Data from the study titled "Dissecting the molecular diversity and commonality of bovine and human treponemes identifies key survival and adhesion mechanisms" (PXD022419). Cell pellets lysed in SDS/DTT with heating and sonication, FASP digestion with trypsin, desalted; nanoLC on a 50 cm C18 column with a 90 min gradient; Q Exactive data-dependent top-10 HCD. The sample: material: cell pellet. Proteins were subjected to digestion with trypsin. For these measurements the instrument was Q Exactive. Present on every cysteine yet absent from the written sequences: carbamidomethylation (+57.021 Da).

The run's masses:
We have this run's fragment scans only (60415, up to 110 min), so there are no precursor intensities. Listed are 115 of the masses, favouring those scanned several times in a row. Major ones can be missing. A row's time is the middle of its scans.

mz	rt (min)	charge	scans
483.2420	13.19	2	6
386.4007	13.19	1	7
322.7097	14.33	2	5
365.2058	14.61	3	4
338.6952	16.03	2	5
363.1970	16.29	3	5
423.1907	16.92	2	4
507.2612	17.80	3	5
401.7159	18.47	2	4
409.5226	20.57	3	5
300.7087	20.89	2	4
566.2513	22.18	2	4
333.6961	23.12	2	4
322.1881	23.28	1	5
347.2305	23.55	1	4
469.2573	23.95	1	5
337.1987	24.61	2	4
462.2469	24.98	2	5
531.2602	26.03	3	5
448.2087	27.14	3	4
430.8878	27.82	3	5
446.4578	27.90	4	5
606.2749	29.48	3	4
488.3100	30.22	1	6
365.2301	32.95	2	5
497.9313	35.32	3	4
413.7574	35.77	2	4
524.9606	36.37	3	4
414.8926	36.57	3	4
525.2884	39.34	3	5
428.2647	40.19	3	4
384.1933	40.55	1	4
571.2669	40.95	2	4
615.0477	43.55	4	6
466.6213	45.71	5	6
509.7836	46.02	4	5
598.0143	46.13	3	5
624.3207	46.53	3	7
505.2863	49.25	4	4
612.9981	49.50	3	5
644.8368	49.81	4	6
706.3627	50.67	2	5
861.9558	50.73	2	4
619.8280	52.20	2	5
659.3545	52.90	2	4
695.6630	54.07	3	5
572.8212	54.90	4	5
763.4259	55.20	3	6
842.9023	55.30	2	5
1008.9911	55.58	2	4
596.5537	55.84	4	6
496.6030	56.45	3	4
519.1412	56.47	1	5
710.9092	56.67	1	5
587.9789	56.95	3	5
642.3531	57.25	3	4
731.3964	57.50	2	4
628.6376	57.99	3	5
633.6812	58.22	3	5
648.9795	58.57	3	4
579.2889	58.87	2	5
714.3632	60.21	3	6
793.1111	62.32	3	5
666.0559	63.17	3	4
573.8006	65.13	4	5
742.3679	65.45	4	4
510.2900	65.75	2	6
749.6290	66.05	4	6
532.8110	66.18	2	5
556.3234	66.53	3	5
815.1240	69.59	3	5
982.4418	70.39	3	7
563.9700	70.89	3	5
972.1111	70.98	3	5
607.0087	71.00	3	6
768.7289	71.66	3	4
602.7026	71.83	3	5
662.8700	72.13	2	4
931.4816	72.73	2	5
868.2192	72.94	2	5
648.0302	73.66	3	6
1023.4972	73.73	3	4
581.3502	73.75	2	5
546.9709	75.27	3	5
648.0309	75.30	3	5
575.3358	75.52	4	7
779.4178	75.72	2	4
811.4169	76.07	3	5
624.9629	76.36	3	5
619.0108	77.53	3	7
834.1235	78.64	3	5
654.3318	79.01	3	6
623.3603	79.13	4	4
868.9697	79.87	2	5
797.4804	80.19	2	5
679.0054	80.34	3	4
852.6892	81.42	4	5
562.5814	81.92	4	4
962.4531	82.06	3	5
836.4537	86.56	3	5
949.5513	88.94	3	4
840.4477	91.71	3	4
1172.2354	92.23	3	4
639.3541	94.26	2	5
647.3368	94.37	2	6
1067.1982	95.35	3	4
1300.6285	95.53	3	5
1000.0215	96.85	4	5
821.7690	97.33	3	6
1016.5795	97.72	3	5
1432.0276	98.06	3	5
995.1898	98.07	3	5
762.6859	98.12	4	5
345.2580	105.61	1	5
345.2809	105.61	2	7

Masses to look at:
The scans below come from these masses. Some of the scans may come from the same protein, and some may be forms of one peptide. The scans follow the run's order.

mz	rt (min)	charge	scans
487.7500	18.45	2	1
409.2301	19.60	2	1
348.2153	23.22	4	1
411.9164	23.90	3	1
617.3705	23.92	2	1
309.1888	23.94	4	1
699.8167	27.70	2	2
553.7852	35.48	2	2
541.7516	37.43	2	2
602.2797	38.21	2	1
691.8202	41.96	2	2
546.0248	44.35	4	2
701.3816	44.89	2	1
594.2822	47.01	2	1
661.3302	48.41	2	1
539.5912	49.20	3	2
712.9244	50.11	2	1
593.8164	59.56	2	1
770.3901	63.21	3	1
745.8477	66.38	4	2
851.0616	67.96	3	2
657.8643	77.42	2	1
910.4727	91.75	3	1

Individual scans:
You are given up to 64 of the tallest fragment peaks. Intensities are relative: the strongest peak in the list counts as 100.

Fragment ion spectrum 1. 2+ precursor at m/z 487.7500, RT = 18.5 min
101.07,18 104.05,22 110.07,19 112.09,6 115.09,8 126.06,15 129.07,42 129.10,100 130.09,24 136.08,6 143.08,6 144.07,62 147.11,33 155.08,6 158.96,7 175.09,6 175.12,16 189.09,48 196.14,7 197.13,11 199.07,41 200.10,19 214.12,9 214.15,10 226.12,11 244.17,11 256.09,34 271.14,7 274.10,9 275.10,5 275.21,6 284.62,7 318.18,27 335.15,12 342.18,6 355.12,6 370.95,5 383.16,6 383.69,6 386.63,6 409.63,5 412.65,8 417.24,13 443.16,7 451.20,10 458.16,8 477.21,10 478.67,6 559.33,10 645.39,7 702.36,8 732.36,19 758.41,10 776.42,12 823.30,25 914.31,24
Proposed peptide: DTGAAAAVGNK
P(correct): 0.90
Labelled peaks:
- y1-H2O, 129.10
- y1-NH3, 130.09
- y1, 147.11
- a2, 189.09
- b2-H2O, 199.07
- GAA internal, 200.10
- AAA internal, 214.12
- b3-H2O, 256.09
- VGN internal, 271.14
- b3, 274.10
- y3, 318.18
- AVGN internal, 342.18
- y4, 417.24
- y6, 559.33
- y9, 758.41

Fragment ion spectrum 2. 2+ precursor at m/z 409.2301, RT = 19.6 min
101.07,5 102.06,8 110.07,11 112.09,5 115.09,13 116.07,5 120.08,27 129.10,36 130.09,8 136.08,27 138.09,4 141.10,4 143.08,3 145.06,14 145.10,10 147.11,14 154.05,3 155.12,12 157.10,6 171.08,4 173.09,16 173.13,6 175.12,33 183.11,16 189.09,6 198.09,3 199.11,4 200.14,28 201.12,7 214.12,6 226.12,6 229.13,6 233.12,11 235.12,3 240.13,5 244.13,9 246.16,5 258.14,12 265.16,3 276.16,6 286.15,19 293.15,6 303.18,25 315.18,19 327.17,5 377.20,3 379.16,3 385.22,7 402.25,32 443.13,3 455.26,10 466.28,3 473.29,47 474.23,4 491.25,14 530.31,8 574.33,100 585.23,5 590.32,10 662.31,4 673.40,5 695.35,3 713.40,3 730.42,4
Proposed peptide: SGVTAVGAR
P(correct): 0.99
Labelled peaks:
- R-NH3 immonium, 112.09
- GV-CO internal, 129.10
- b2, 145.06
- TA-CO internal, 145.10
- GV internal, 157.10
- TA internal, 173.09
- VT-CO internal, 173.13
- y1, 175.12
- VT-H2O internal, 183.11
- VT internal, 201.12
- b3-H2O, 226.12
- y2-NH3, 229.13
- GVT-H2O internal, 240.13
- b3, 244.13
- y2, 246.16
- GVT internal, 258.14
- y3-NH3, 286.15
- y3, 303.18
- b4-H2O, 327.17
- y4-NH3, 385.22
- y4, 402.25
- y5, 473.29
- y6, 574.33
- y7, 673.40
- y8-NH3, 713.40
- y8, 730.42

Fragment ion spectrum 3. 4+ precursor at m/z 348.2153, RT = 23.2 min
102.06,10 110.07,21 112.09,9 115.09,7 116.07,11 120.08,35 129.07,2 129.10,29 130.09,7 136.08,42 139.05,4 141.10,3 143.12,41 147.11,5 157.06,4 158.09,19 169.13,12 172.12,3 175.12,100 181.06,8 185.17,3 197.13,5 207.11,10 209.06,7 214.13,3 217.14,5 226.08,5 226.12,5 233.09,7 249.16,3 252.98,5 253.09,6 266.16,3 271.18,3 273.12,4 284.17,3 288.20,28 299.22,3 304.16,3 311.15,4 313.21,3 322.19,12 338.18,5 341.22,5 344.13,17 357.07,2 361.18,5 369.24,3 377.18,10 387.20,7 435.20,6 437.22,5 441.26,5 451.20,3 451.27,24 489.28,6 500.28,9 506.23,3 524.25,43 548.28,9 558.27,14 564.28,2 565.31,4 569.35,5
Proposed peptide: not identified

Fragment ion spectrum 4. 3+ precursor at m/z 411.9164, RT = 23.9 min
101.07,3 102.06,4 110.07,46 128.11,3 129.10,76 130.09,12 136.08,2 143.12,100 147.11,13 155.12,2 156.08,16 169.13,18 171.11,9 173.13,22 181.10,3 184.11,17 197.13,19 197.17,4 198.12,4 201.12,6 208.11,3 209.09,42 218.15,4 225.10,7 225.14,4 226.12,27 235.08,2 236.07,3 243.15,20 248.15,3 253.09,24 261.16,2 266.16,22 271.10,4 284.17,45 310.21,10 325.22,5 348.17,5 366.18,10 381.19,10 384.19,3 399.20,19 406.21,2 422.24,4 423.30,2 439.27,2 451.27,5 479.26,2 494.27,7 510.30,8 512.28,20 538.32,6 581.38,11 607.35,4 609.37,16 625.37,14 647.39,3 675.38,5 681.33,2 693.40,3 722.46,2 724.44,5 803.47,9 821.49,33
Proposed peptide: GINKPVIIDHK
P(correct): 0.99
Labelled peaks:
- H immonium, 110.07
- y1-H2O, 129.10
- y1-NH3, 130.09
- a2, 143.12
- y1, 147.11
- PV-CO internal, 169.13
- b2, 171.11
- PV internal, 197.13
- b4-H2O^2, 198.12
- DH-CO internal, 225.10
- NK internal, 243.15
- DH internal, 253.09
- y2-H2O, 266.16
- y2, 284.17
- PVI internal, 310.21
- KPV internal, 325.22
- IDH internal, 366.18
- y3-H2O, 381.19
- y3, 399.20
- PVII internal, 423.30
- NKPV internal, 439.27
- IIDH internal, 479.26
- y4-H2O, 494.27
- b5, 510.30
- y4, 512.28
- PVIID internal, 538.32
- a6, 581.38
- y5-H2O, 607.35
- b6, 609.37
- y5, 625.37
- PVIIDH internal, 675.38
- b7, 722.46
- y6, 724.44
- y7, 821.49

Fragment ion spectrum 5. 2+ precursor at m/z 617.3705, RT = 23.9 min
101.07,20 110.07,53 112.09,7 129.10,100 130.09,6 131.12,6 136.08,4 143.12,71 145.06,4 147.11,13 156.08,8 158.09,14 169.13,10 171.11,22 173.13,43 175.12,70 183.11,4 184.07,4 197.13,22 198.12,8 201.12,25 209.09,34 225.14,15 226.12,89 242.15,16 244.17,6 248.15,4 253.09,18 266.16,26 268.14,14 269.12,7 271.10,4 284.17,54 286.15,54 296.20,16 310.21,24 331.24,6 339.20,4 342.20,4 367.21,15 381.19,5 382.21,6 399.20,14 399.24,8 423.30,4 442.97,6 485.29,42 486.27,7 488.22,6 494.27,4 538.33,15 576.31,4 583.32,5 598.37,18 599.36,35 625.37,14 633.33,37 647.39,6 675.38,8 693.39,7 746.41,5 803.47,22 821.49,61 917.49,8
Same neutral mass as scan 4, at another charge and at about the same time. Shared peaks include that scan's b2, y1, y2, y3, y5 and y7.
Proposed peptide: GINKPVIIDHK
P(correct): 0.99
Labelled peaks:
- H immonium, 110.07
- y1-H2O, 129.10
- y1-NH3, 130.09
- a2, 143.12
- y1, 147.11
- b2, 171.11
- y2-H2O, 266.16
- y2, 284.17
- PVI internal, 310.21
- IID internal, 342.20
- y3-H2O, 381.19
- y3, 399.20
- y4-H2O, 494.27
- PVIID internal, 538.33
- y5, 625.37
- PVIIDH internal, 675.38
- y7-H2O, 803.47
- y7, 821.49

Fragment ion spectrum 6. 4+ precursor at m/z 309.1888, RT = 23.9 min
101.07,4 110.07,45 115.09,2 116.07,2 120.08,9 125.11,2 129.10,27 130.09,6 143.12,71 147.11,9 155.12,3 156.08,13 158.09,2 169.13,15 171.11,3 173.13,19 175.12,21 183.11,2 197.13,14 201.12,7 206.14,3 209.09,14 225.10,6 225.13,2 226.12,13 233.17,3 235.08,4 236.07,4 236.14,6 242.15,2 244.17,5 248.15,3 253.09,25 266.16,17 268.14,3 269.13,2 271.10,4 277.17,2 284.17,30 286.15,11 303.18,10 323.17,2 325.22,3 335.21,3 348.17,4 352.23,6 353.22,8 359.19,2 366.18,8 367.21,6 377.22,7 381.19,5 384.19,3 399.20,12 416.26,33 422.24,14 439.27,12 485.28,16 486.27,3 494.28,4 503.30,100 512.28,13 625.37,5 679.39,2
The same neutral mass as scan 5, in a different charge state and at about the same time. The peaks in common include that scan's b2, y1, y2, y3 and y5.
Proposed peptide: GINKPVIIDHK
P(correct): 0.99
Labelled peaks:
- H immonium, 110.07
- y1-H2O, 129.10
- y1-NH3, 130.09
- a2, 143.12
- y1, 147.11
- b2, 171.11
- y6^3, 242.15
- y2-H2O, 266.16
- y2, 284.17
- KPV internal, 325.22
- b7-NH3^2, 353.22
- IDH internal, 366.18
- y3-H2O, 381.19
- y3, 399.20
- NKPV internal, 439.27
- y4-H2O, 494.28
- y4, 512.28
- y5, 625.37

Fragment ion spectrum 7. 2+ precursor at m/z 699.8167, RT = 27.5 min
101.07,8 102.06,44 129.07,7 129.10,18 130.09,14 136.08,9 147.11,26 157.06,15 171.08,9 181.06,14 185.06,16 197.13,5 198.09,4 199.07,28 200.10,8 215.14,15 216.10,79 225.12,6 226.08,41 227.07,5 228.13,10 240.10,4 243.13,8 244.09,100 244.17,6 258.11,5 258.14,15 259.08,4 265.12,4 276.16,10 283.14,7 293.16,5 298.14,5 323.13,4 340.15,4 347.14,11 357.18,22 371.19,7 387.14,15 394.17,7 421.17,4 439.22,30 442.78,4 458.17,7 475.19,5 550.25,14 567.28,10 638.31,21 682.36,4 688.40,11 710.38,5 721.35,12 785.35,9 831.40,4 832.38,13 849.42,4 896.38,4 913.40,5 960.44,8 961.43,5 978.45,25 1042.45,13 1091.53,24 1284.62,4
Proposed peptide: NEIEQM[Oxidation]AQYEK
P(correct): 0.99
Labelled peaks:
- Q immonium, 101.07
- E immonium, 102.06
- y1-H2O, 129.10
- y1-NH3, 130.09
- Y immonium, 136.08
- y1, 147.11
- AQ internal, 200.10
- EI-CO internal, 215.14
- a2, 216.10
- EI-H2O internal, 225.12
- b2-H2O, 226.08
- b2-NH3, 227.07
- EQ-H2O internal, 240.10
- EI internal, 243.13
- b2, 244.09
- EQ internal, 258.11
- y2-H2O, 258.14
- y2, 276.16
- b3-NH3, 340.15
- QM[Oxidation]A internal, 347.14
- b3, 357.18
- IEQ internal, 371.19
- QYE internal, 421.17
- y3, 439.22
- y4-NH3, 550.25
- y4, 567.28
- y5, 638.31
- y6-CH4SO, 721.35
- y6, 785.35
- y7-NH3, 896.38
- y7, 913.40
- y8-CH4SO, 978.45
- y8, 1042.45
- y9-CH4SO, 1091.53

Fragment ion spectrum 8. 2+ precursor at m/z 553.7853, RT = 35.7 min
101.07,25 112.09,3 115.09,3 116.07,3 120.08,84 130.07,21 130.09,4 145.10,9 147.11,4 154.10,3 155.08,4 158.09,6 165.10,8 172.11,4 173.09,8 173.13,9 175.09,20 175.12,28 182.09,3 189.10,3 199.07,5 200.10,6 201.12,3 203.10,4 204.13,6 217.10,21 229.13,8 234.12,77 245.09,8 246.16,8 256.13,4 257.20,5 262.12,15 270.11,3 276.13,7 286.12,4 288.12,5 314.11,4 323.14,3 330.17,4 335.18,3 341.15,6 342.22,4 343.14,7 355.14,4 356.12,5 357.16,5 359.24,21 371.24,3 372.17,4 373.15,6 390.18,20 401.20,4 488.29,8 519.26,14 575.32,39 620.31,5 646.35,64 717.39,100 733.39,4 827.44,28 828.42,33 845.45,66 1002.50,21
Proposed peptide: NFQAASELAR
P(correct): 0.99
Labelled peaks:
- Q immonium, 101.07
- R-NH3 immonium, 112.09
- F immonium, 120.08
- y1-NH3, 158.09
- QA-CO internal, 172.11
- y1, 175.12
- QA internal, 200.10
- y2-NH3, 229.13
- a2, 234.12
- b2-NH3, 245.09
- y2, 246.16
- b2, 262.12
- ASE-H2O internal, 270.11
- FQ internal, 276.13
- ASE internal, 288.12
- SEL internal, 330.17
- y3-NH3, 342.22
- y3, 359.24
- b3-H2O, 372.17
- b3-NH3, 373.15
- b3, 390.18
- ASEL internal, 401.20
- y4, 488.29
- y5, 575.32
- y6, 646.35
- y7, 717.39
- y8-H2O, 827.44
- y8-NH3, 828.42
- y8, 845.45
Probable co-eluting peptide: TATVLTPSMGK [z=2] - y1 147.11, b2 173.09, y2 204.13, y3 335.18, y5 519.26, y6 620.31, y7 733.39

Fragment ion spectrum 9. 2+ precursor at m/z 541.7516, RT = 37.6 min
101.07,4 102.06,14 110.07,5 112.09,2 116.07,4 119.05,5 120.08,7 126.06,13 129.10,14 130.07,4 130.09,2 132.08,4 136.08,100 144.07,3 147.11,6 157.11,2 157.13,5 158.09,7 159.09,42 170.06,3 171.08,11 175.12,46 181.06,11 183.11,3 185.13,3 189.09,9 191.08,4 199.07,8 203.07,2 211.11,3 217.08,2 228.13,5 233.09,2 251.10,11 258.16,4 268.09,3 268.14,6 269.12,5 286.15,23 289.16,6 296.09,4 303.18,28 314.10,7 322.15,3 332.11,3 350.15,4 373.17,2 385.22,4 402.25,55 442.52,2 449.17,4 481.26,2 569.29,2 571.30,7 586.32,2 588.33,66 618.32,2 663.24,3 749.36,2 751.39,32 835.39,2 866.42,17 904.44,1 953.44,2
Proposed peptide: ESDYWVQR
P(correct): 0.99
Labelled peaks:
- Q immonium, 101.07
- a1, 102.06
- R-NH3 immonium, 112.09
- Y immonium, 136.08
- y1-H2O, 157.11
- y1-NH3, 158.09
- W immonium, 159.09
- y1, 175.12
- a2, 189.09
- b2-H2O, 199.07
- SD internal, 203.07
- b2, 217.08
- VQ internal, 228.13
- y2-NH3, 286.15
- y2, 303.18
- b3-H2O, 314.10
- YW-CO internal, 322.15
- b3, 332.11
- YW internal, 350.15
- y3-NH3, 385.22
- y3, 402.25
- y4-NH3, 571.30
- y4, 588.33
- b5-H2O, 663.24
- y5, 751.39
- y6, 866.42
- y7, 953.44

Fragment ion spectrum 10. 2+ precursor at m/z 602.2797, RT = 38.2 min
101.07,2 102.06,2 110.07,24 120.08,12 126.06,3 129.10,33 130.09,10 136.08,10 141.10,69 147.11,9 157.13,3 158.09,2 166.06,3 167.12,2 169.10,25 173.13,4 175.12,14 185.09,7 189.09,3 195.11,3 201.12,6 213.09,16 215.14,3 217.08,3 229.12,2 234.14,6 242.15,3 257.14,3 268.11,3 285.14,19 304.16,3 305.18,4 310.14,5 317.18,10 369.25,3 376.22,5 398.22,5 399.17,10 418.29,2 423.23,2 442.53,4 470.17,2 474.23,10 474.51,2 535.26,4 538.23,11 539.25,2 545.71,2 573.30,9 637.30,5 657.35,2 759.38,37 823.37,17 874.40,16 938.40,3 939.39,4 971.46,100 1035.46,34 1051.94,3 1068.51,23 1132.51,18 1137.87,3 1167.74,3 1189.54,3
Proposed peptide: APPDWVSM[Oxidation]ER
P(correct): 0.99
Labelled peaks:
- E immonium, 102.06
- a2, 141.10
- y1-NH3, 158.09
- b2, 169.10
- y1, 175.12
- y2, 304.16
- PPD internal, 310.14
- PDW internal, 399.17
- y4-CH4SO, 474.23
- y4, 538.23
- y5-CH4SO, 573.30
- y5, 637.30
- y6-CH4SO, 759.38
- y6, 823.37
- y7-CH4SO, 874.40
- y7, 938.40
- y8-CH4SO, 971.46
- y8, 1035.46
- y9-CH4SO, 1068.51
- y9, 1132.51

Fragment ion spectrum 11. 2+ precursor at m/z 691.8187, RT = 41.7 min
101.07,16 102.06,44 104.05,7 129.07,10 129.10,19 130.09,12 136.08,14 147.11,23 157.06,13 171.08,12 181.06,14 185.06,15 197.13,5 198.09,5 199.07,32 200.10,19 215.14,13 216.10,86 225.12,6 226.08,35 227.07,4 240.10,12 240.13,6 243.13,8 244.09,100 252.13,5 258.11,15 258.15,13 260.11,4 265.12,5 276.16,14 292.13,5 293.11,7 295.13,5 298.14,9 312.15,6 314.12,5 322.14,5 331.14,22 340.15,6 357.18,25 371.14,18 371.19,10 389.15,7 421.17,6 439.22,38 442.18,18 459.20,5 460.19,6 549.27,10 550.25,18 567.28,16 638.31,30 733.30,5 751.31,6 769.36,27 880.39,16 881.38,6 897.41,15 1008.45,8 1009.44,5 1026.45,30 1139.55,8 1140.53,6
Relative to scan 7, the neutral mass is about 16.00 Da lighter. Recurring here: that scan's b2, b3, y1, y2, y3, y4 and y5. Shifted by that mass: scan 7's y6 to 769.36, y7 to 897.41, y8 to 1026.45.
Proposed peptide: NEIEQMAQYEK
P(correct): 0.99
Labelled peaks:
- Q immonium, 101.07
- E immonium, 102.06
- M immonium, 104.05
- y1-H2O, 129.10
- y1-NH3, 130.09
- Y immonium, 136.08
- y1, 147.11
- AQ internal, 200.10
- EI-CO internal, 215.14
- a2, 216.10
- EI-H2O internal, 225.12
- b2-H2O, 226.08
- b2-NH3, 227.07
- EQ-H2O internal, 240.10
- EI internal, 243.13
- b2, 244.09
- EQ internal, 258.11
- y2-H2O, 258.15
- QM internal, 260.11
- YE-CO internal, 265.12
- y2, 276.16
- QY internal, 292.13
- YE internal, 293.11
- QMA internal, 331.14
- b3-NH3, 340.15
- b3, 357.18
- EQM-H2O internal, 371.14
- IEQ internal, 371.19
- EQM internal, 389.15
- QYE internal, 421.17
- y3, 439.22
- QMAQ internal, 459.20
- EQMA internal, 460.19
- y4-H2O, 549.27
- y4-NH3, 550.25
- y4, 567.28
- y5, 638.31
- y6, 769.36
- y7-NH3, 880.39
- y7, 897.41
- y8-H2O, 1008.45
- y8-NH3, 1009.44
- y8, 1026.45
- y9, 1139.55

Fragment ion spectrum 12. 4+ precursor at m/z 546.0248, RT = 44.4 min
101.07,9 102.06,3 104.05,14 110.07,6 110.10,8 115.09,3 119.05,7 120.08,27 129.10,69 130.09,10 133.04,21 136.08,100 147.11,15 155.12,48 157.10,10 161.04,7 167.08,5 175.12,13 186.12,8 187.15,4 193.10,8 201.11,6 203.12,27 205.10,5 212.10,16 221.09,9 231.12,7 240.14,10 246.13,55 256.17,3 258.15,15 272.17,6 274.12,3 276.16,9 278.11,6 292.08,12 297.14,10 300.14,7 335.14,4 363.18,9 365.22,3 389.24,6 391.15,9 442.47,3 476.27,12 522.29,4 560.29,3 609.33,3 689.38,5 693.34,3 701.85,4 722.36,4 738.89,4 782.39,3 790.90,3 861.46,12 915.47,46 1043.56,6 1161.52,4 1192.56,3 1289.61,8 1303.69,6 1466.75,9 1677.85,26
Proposed peptide: VMCIPNYSEGRDLEKIEK
P(correct): 0.99
Labelled peaks:
- E immonium, 102.06
- M immonium, 104.05
- y1-H2O, 129.10
- y1-NH3, 130.09
- C(cam) immonium, 133.04
- Y immonium, 136.08
- y1, 147.11
- a2, 203.12
- b2, 231.12
- y2-H2O, 258.15
- y2, 276.16
- y3, 389.24
- b3, 391.15
- y13-NH3^2, 782.39
- y13^2, 790.90
- y11, 1303.69
- y12, 1466.75
- y14, 1677.85

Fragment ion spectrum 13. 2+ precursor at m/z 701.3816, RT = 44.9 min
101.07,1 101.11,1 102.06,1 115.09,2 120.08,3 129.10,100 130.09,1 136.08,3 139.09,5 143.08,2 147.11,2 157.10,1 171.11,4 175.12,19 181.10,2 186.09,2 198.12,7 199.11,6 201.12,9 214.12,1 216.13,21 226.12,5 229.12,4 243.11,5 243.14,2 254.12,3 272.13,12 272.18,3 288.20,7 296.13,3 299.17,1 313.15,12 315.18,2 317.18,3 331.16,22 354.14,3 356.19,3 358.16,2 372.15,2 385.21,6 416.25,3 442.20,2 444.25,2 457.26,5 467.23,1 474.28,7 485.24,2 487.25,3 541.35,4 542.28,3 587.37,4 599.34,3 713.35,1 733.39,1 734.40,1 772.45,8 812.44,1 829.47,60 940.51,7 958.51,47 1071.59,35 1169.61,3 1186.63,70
Proposed peptide: SKDLEGGQLWLR
P(correct): 0.99
Labelled peaks:
- Q immonium, 101.07
- K immonium, 101.11
- E immonium, 102.06
- y1, 175.12
- GQ internal, 186.09
- b2-H2O, 198.12
- b2-NH3, 199.11
- DL-CO internal, 201.12
- b2, 216.13
- DL internal, 229.12
- GGQ internal, 243.11
- LE internal, 243.14
- y2, 288.20
- GQL internal, 299.17
- b3-H2O, 313.15
- b3, 331.16
- GGQL internal, 356.19
- DLE internal, 358.16
- EGGQ internal, 372.15
- a4, 416.25
- b4, 444.25
- y3-NH3, 457.26
- y3, 474.28
- y4, 587.37
- y6, 772.45
- y7-NH3, 812.44
- y7, 829.47
- y8-H2O, 940.51
- y8, 958.51
- y9, 1071.59
- y10, 1186.63

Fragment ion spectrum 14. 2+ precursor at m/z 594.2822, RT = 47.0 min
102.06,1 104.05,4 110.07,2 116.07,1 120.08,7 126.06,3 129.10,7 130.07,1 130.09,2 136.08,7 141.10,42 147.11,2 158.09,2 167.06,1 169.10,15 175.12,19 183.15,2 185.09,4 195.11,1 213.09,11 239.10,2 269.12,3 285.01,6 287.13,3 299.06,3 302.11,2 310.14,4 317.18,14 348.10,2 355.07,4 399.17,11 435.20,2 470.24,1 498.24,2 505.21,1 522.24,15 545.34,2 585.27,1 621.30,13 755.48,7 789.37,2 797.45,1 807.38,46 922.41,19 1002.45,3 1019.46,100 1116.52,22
Compared with scan 10, this peptide measures about 16.00 Da lighter. Shared peaks include that scan's b2 and y1. Moved by the same mass: scan 10's y4 to 522.24, y5 to 621.30, y6 to 807.38, y7 to 922.41, y8 to 1019.46.
Proposed peptide: APPDWVSMER
P(correct): 0.99
Labelled peaks:
- E immonium, 102.06
- M immonium, 104.05
- a2, 141.10
- y1-NH3, 158.09
- b2, 169.10
- y1, 175.12
- PD-CO internal, 185.09
- PP internal, 195.11
- PD internal, 213.09
- y2-NH3, 287.13
- DW internal, 302.11
- PPD internal, 310.14
- PDW internal, 399.17
- y3, 435.20
- PDWV internal, 498.24
- y4-NH3, 505.21
- y4, 522.24
- PDWVS internal, 585.27
- y5, 621.30
- y6-H2O, 789.37
- y6, 807.38
- y7, 922.41
- y8, 1019.46
- y9, 1116.52

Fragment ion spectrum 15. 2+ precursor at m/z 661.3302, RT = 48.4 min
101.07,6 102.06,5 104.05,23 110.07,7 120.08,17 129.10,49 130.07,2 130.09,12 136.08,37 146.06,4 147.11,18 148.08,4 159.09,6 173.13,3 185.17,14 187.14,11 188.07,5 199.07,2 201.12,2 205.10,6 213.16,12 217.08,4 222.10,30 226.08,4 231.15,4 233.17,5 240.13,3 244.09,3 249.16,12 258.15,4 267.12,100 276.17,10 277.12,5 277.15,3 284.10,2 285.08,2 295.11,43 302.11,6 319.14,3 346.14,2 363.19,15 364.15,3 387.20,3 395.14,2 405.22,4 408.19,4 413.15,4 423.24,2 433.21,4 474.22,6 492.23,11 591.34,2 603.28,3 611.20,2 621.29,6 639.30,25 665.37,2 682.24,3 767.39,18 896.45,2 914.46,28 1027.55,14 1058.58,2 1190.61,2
Proposed peptide: MYIFKFESEK
P(correct): 0.99
Labelled peaks:
- E immonium, 102.06
- M immonium, 104.05
- F immonium, 120.08
- y1-H2O, 129.10
- y1-NH3, 130.09
- Y immonium, 136.08
- y1, 147.11
- ES-H2O internal, 199.07
- ES internal, 217.08
- YI-CO internal, 249.16
- y2-H2O, 258.15
- a2, 267.12
- FE internal, 277.12
- YI internal, 277.15
- b2, 295.11
- FES-H2O internal, 346.14
- y3, 363.19
- FES internal, 364.15
- KFE-H2O internal, 387.20
- KFE internal, 405.22
- b3, 408.19
- FKF internal, 423.24
- y4-H2O, 474.22
- y4, 492.23
- y5-H2O, 621.29
- y5, 639.30
- y6, 767.39
- y7-H2O, 896.45
- y7, 914.46
- y8, 1027.55
- y9, 1190.61

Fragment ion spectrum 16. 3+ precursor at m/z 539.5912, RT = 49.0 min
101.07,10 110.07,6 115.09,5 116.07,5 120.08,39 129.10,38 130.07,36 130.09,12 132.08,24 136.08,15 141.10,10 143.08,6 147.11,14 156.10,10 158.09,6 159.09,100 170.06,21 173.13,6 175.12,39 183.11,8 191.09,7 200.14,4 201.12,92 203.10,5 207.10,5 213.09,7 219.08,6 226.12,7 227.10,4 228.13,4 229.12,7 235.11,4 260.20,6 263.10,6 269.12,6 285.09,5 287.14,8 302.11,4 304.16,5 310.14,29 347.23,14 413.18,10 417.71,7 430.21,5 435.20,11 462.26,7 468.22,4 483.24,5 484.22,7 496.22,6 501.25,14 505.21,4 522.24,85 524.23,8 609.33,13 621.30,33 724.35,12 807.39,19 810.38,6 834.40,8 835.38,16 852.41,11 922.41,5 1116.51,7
Compared with scan 14, this peptide measures about 429.20 Da heavier. Shared peaks include scan 14's y1, y3, y4, y5, y6, y7 and y9.
Proposed peptide: WDKAPPDWVSMER
P(correct): 0.99
Labelled peaks:
- y1-NH3, 158.09
- W immonium, 159.09
- y1, 175.12
- y2-NH3, 287.14
- b2, 302.11
- y2, 304.16
- PPD internal, 310.14
- b3-NH3, 413.18
- b3, 430.21
- y3, 435.20
- b4-H2O, 483.24
- b4-NH3, 484.22
- PPDW internal, 496.22
- b4, 501.25
- y4-NH3, 505.21
- y4, 522.24
- y5, 621.30
- y6, 807.39
- b7, 810.38
- y7, 922.41
- y9, 1116.51

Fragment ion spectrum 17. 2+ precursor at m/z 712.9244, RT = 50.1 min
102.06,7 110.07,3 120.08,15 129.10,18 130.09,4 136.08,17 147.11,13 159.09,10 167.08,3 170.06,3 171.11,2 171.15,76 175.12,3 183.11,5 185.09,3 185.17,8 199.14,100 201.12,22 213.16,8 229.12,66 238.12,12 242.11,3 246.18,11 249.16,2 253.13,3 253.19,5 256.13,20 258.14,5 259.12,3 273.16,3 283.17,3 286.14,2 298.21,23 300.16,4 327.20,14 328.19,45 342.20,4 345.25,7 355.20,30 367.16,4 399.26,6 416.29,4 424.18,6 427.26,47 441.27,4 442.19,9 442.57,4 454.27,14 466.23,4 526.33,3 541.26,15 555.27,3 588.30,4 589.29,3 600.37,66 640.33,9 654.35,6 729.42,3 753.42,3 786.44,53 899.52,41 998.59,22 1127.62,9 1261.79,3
Proposed peptide: VVVEVIGEPSAVVK
P(correct): 0.99
Labelled peaks:
- E immonium, 102.06
- y1-H2O, 129.10
- y1-NH3, 130.09
- y1, 147.11
- PS-H2O internal, 167.08
- IG internal, 171.11
- a2, 171.15
- PS internal, 185.09
- VI-CO internal, 185.17
- b2, 199.14
- VE-CO internal, 201.12
- VI internal, 213.16
- VE internal, 229.12
- PSA-H2O internal, 238.12
- y2, 246.18
- PSA internal, 256.13
- SAV internal, 258.14
- b3, 298.21
- IGE internal, 300.16
- VVE internal, 328.19
- EVI internal, 342.20
- y3, 345.25
- PSAV internal, 355.20
- y4-NH3, 399.26
- y4, 416.29
- b4, 427.26
- VEVI internal, 441.27
- PSAVV internal, 454.27
- b5, 526.33
- y6, 600.37
- y7, 729.42
- y8, 786.44
- y9, 899.52
- y10, 998.59
- y11, 1127.62

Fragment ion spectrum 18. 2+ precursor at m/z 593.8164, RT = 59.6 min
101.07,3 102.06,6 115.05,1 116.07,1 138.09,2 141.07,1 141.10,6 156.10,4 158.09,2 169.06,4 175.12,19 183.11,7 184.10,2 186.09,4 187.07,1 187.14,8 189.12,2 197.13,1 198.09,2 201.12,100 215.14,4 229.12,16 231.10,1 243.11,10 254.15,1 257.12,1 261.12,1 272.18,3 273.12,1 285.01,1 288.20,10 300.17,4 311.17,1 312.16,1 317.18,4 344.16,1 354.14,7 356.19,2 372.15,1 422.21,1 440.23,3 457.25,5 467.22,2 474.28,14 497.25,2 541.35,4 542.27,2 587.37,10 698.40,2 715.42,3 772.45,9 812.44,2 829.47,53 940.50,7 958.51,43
Relative to scan 13, the neutral mass is about 215.13 Da lighter. Recurring here: scan 13's y1, y2, y3, y4, y6, y7 and y8. Moved by the same mass: that scan's b4 to 229.12 (b2 here).
Proposed peptide: DLEGGQLWLR
P(correct): 0.99
Labelled peaks:
- Q immonium, 101.07
- E immonium, 102.06
- GG internal, 115.05
- y1-NH3, 158.09
- EG-H2O internal, 169.06
- y1, 175.12
- GQ internal, 186.09
- EG internal, 187.07
- a2, 201.12
- b2, 229.12
- GGQ internal, 243.11
- LW-CO internal, 272.18
- y2, 288.20
- LW internal, 300.17
- GGQL internal, 356.19
- EGGQ internal, 372.15
- y3-NH3, 457.25
- y3, 474.28
- y4, 587.37
- y5-NH3, 698.40
- y5, 715.42
- y6, 772.45
- y7-NH3, 812.44
- y7, 829.47
- y8-H2O, 940.50
- y8, 958.51

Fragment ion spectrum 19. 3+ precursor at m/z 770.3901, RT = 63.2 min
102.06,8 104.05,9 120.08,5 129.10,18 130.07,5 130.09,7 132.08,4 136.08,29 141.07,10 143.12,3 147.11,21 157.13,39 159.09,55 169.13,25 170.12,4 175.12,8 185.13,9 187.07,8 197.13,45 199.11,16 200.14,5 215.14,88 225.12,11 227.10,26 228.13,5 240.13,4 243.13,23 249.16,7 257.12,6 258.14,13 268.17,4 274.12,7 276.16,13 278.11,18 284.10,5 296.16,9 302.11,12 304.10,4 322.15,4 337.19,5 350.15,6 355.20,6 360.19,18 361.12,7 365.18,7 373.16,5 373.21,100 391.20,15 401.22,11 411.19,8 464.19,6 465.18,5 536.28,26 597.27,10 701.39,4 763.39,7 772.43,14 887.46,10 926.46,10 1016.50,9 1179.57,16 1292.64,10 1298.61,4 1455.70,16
Proposed peptide: AIGDMGIPVYLYEDAATKPER
P(correct): 0.99
Labelled peaks:
- E immonium, 102.06
- M immonium, 104.05
- Y immonium, 136.08
- a2, 157.13
- y1, 175.12
- b2, 185.13
- GIP internal, 268.17
- GDM internal, 304.10
- KPE-H2O internal, 337.19
- KPE internal, 355.20
- PVY internal, 360.19
- GDMG internal, 361.12
- y3, 401.22
- y6, 701.39
- y7, 772.43
- y8, 887.46
- y9, 1016.50
- y10, 1179.57
- y11, 1292.64
- y12, 1455.70
Probable co-eluting peptide: ELADWYNLYPEK [z=2] - y1 147.11, b2 243.13, y2 276.16, y3 373.21, y4 536.28, y7 926.46, y10 1298.61

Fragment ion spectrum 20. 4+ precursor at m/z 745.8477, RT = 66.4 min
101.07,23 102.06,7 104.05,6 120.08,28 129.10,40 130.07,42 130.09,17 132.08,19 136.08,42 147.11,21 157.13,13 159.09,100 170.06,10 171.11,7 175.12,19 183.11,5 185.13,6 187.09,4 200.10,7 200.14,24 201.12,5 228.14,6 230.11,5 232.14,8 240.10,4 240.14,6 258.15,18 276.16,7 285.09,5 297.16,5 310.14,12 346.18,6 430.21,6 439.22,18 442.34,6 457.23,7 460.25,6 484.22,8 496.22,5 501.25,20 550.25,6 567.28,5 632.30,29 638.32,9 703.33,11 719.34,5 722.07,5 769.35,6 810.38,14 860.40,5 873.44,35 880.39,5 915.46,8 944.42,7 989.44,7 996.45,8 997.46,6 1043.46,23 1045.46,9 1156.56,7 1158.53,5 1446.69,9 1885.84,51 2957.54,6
Relative to scan 16, the neutral mass is about 1363.61 Da heavier. The peaks in common include scan 16's b3, b4 and b7. Moved by the same mass: scan 16's y4 to 1885.84 (y15 here).
Proposed peptide: WDKAPPDWVSMERNEIEQMAQYEK
P(correct): 0.90
Labelled peaks:
- Q immonium, 101.07
- E immonium, 102.06
- M immonium, 104.05
- y1-H2O, 129.10
- y2-NH3^2, 130.07
- y1-NH3, 130.09
- Y immonium, 136.08
- y1, 147.11
- W immonium, 159.09
- AQ internal, 200.10
- KA internal, 200.14
- y2-H2O, 258.15
- y2, 276.16
- PPD internal, 310.14
- b3, 430.21
- y3, 439.22
- b4-NH3, 484.22
- PPDW internal, 496.22
- b4, 501.25
- y4-NH3, 550.25
- y4, 567.28
- y5, 638.32
- y6, 769.35
- b7, 810.38
- y7-NH3, 880.39
- b8, 996.45
- y15, 1885.84

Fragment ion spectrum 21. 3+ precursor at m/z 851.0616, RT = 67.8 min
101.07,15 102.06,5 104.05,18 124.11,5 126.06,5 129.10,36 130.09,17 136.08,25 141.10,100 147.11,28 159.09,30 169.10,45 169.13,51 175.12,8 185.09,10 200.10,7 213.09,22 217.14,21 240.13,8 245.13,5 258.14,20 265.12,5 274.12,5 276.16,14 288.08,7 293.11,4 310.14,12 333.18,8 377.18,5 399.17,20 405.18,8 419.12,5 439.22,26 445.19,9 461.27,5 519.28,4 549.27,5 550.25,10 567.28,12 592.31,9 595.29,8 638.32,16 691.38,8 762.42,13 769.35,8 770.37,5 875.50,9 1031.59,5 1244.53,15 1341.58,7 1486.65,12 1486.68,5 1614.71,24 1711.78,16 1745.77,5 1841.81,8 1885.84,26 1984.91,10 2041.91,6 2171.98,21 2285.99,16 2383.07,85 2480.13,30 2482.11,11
Against scan 20, the neutral mass is about 429.20 Da lighter. The peaks in common include that scan's y1, y2, y3, y4, y5, y6 and y15.
Proposed peptide: APPDWVSMERNEIEQMAQYEK
P(correct): 0.99
Labelled peaks:
- Q immonium, 101.07
- E immonium, 102.06
- M immonium, 104.05
- y1-H2O, 129.10
- y1-NH3, 130.09
- Y immonium, 136.08
- a2, 141.10
- y1, 147.11
- W immonium, 159.09
- b2, 169.10
- PD-CO internal, 185.09
- AQ internal, 200.10
- PD internal, 213.09
- y2-H2O, 258.14
- YE-CO internal, 265.12
- y2, 276.16
- YE internal, 293.11
- PPD internal, 310.14
- PDW internal, 399.17
- y3, 439.22
- y4-H2O, 549.27
- y4-NH3, 550.25
- y4, 567.28
- PPDWV internal, 595.29
- y5, 638.32
- y6, 769.35
- y15, 1885.84
- b17, 1984.91
- y18, 2285.99
- y19, 2383.07
- y20, 2480.13

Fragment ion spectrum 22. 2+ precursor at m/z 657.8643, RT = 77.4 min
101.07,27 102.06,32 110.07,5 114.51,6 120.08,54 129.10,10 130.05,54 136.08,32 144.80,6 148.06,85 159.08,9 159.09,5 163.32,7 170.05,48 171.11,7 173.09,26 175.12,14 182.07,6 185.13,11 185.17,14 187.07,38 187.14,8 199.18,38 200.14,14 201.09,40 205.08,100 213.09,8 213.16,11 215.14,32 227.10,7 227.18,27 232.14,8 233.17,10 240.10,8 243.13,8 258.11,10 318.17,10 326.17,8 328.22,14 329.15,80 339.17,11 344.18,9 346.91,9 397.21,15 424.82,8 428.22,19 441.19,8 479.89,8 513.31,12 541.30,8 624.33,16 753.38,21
Proposed peptide: AEQVLETLLIGE
P(correct): 0.99
Labelled peaks:
- Q immonium, 101.07
- E immonium, 102.06
- y1-H2O, 130.05
- y1, 148.06
- IG internal, 171.11
- a2, 173.09
- VL-CO internal, 185.17
- y2-H2O, 187.07
- TL-CO internal, 187.14
- LL-CO internal, 199.18
- b2, 201.09
- y2, 205.08
- VL internal, 213.16
- TL internal, 215.14
- LL internal, 227.18
- EQ-H2O internal, 240.10
- LE internal, 243.13
- EQ internal, 258.11
- y3, 318.17
- LET-H2O internal, 326.17
- TLL internal, 328.22
- b3, 329.15
- LET internal, 344.18
- b4, 428.22
- a5, 513.31
- b5, 541.30
- b7-H2O, 753.38

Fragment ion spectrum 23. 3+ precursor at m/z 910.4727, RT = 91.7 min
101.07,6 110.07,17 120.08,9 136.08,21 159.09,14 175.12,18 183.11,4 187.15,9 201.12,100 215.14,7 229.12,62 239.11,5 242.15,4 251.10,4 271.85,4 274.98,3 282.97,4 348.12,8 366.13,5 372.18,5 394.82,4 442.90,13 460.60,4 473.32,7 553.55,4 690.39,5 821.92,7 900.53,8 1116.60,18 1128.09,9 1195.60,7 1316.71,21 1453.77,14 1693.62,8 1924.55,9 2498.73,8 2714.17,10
Proposed peptide: DLLDSYIEEVVHTVSEAEINGIKR
P(correct): 0.90
Labelled peaks:
- H immonium, 110.07
- Y immonium, 136.08
- y1, 175.12
- a2, 201.12
- b2, 229.12
- HT internal, 239.11
- SY internal, 251.10
- DSY-H2O internal, 348.12
- DSY internal, 366.13
- IEE internal, 372.18
- y4, 473.32
- y8, 900.53
- y10, 1116.60
- y20-H2O^2, 1128.09
- y12, 1316.71
- y13, 1453.77

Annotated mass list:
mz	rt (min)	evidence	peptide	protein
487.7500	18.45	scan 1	DTGAAAAVGNK	Lipoprotein (A0A0B7GT51)
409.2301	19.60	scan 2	SGVTAVGAR	ftcD
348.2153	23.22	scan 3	no label	-
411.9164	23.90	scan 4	GINKPVIIDHK	Lipoprotein (A0A0B7GT51)
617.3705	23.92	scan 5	GINKPVIIDHK	Lipoprotein (A0A0B7GT51)
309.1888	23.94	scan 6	GINKPVIIDHK	Lipoprotein (A0A0B7GT51)
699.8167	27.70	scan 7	NEIEQM[Oxidation]AQYEK	Lipoprotein (A0A0B7GT51)
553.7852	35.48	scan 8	NFQAASELAR	Lipoprotein (A0A0B7GT51)
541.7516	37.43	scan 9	ESDYWVQR	Lipoprotein (A0A0B7GT51)
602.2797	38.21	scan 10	APPDWVSM[Oxidation]ER	Lipoprotein (A0A0B7GT51)
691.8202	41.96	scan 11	NEIEQMAQYEK	Lipoprotein (A0A0B7GT51)
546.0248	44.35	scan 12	VMCIPNYSEGRDLEKIEK	ftcD
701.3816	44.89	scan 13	SKDLEGGQLWLR	Lipoprotein (A0A0B7GT51)
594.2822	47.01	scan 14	APPDWVSMER	Lipoprotein (A0A0B7GT51)
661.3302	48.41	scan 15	MYIFKFESEK	Lipoprotein (A0A0B7GT51)
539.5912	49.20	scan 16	WDKAPPDWVSMER	Lipoprotein (A0A0B7GT51)
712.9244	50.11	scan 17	VVVEVIGEPSAVVK	ftcD
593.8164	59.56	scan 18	DLEGGQLWLR	Lipoprotein (A0A0B7GT51)
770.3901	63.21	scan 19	AIGDMGIPVYLYEDAATKPER	ftcD
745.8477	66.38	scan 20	WDKAPPDWVSMERNEIEQMAQYEK	Lipoprotein (A0A0B7GT51)
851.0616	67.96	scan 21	APPDWVSMERNEIEQMAQYEK	Lipoprotein (A0A0B7GT51)
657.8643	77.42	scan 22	AEQVLETLLIGE	ftcD
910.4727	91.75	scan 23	DLLDSYIEEVVHTVSEAEINGIKR	Lipoprotein (A0A0B7GT51)

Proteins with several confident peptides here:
- Scans 1, 4, 5, 6, 7, 8, 9, 10, 11, 13, 14, 15, 16, 18, 20, 21 and 23: 13 peptides of Lipoprotein (FUT82_13800, A0A0B7GT51, Treponema phagedenis). These scans cover residues 25-35, 39-94 and 102-144 of its 204 residues.
- Scans 2, 12, 17, 19 and 22: 5 peptides of glutamate formimidoyltransferase (ftcD, A0A0B7GVZ6, Treponema phagedenis). These scans cover residues 4-21, 46-59, 113-133, 169-177 and 286-297 of its 297 residues.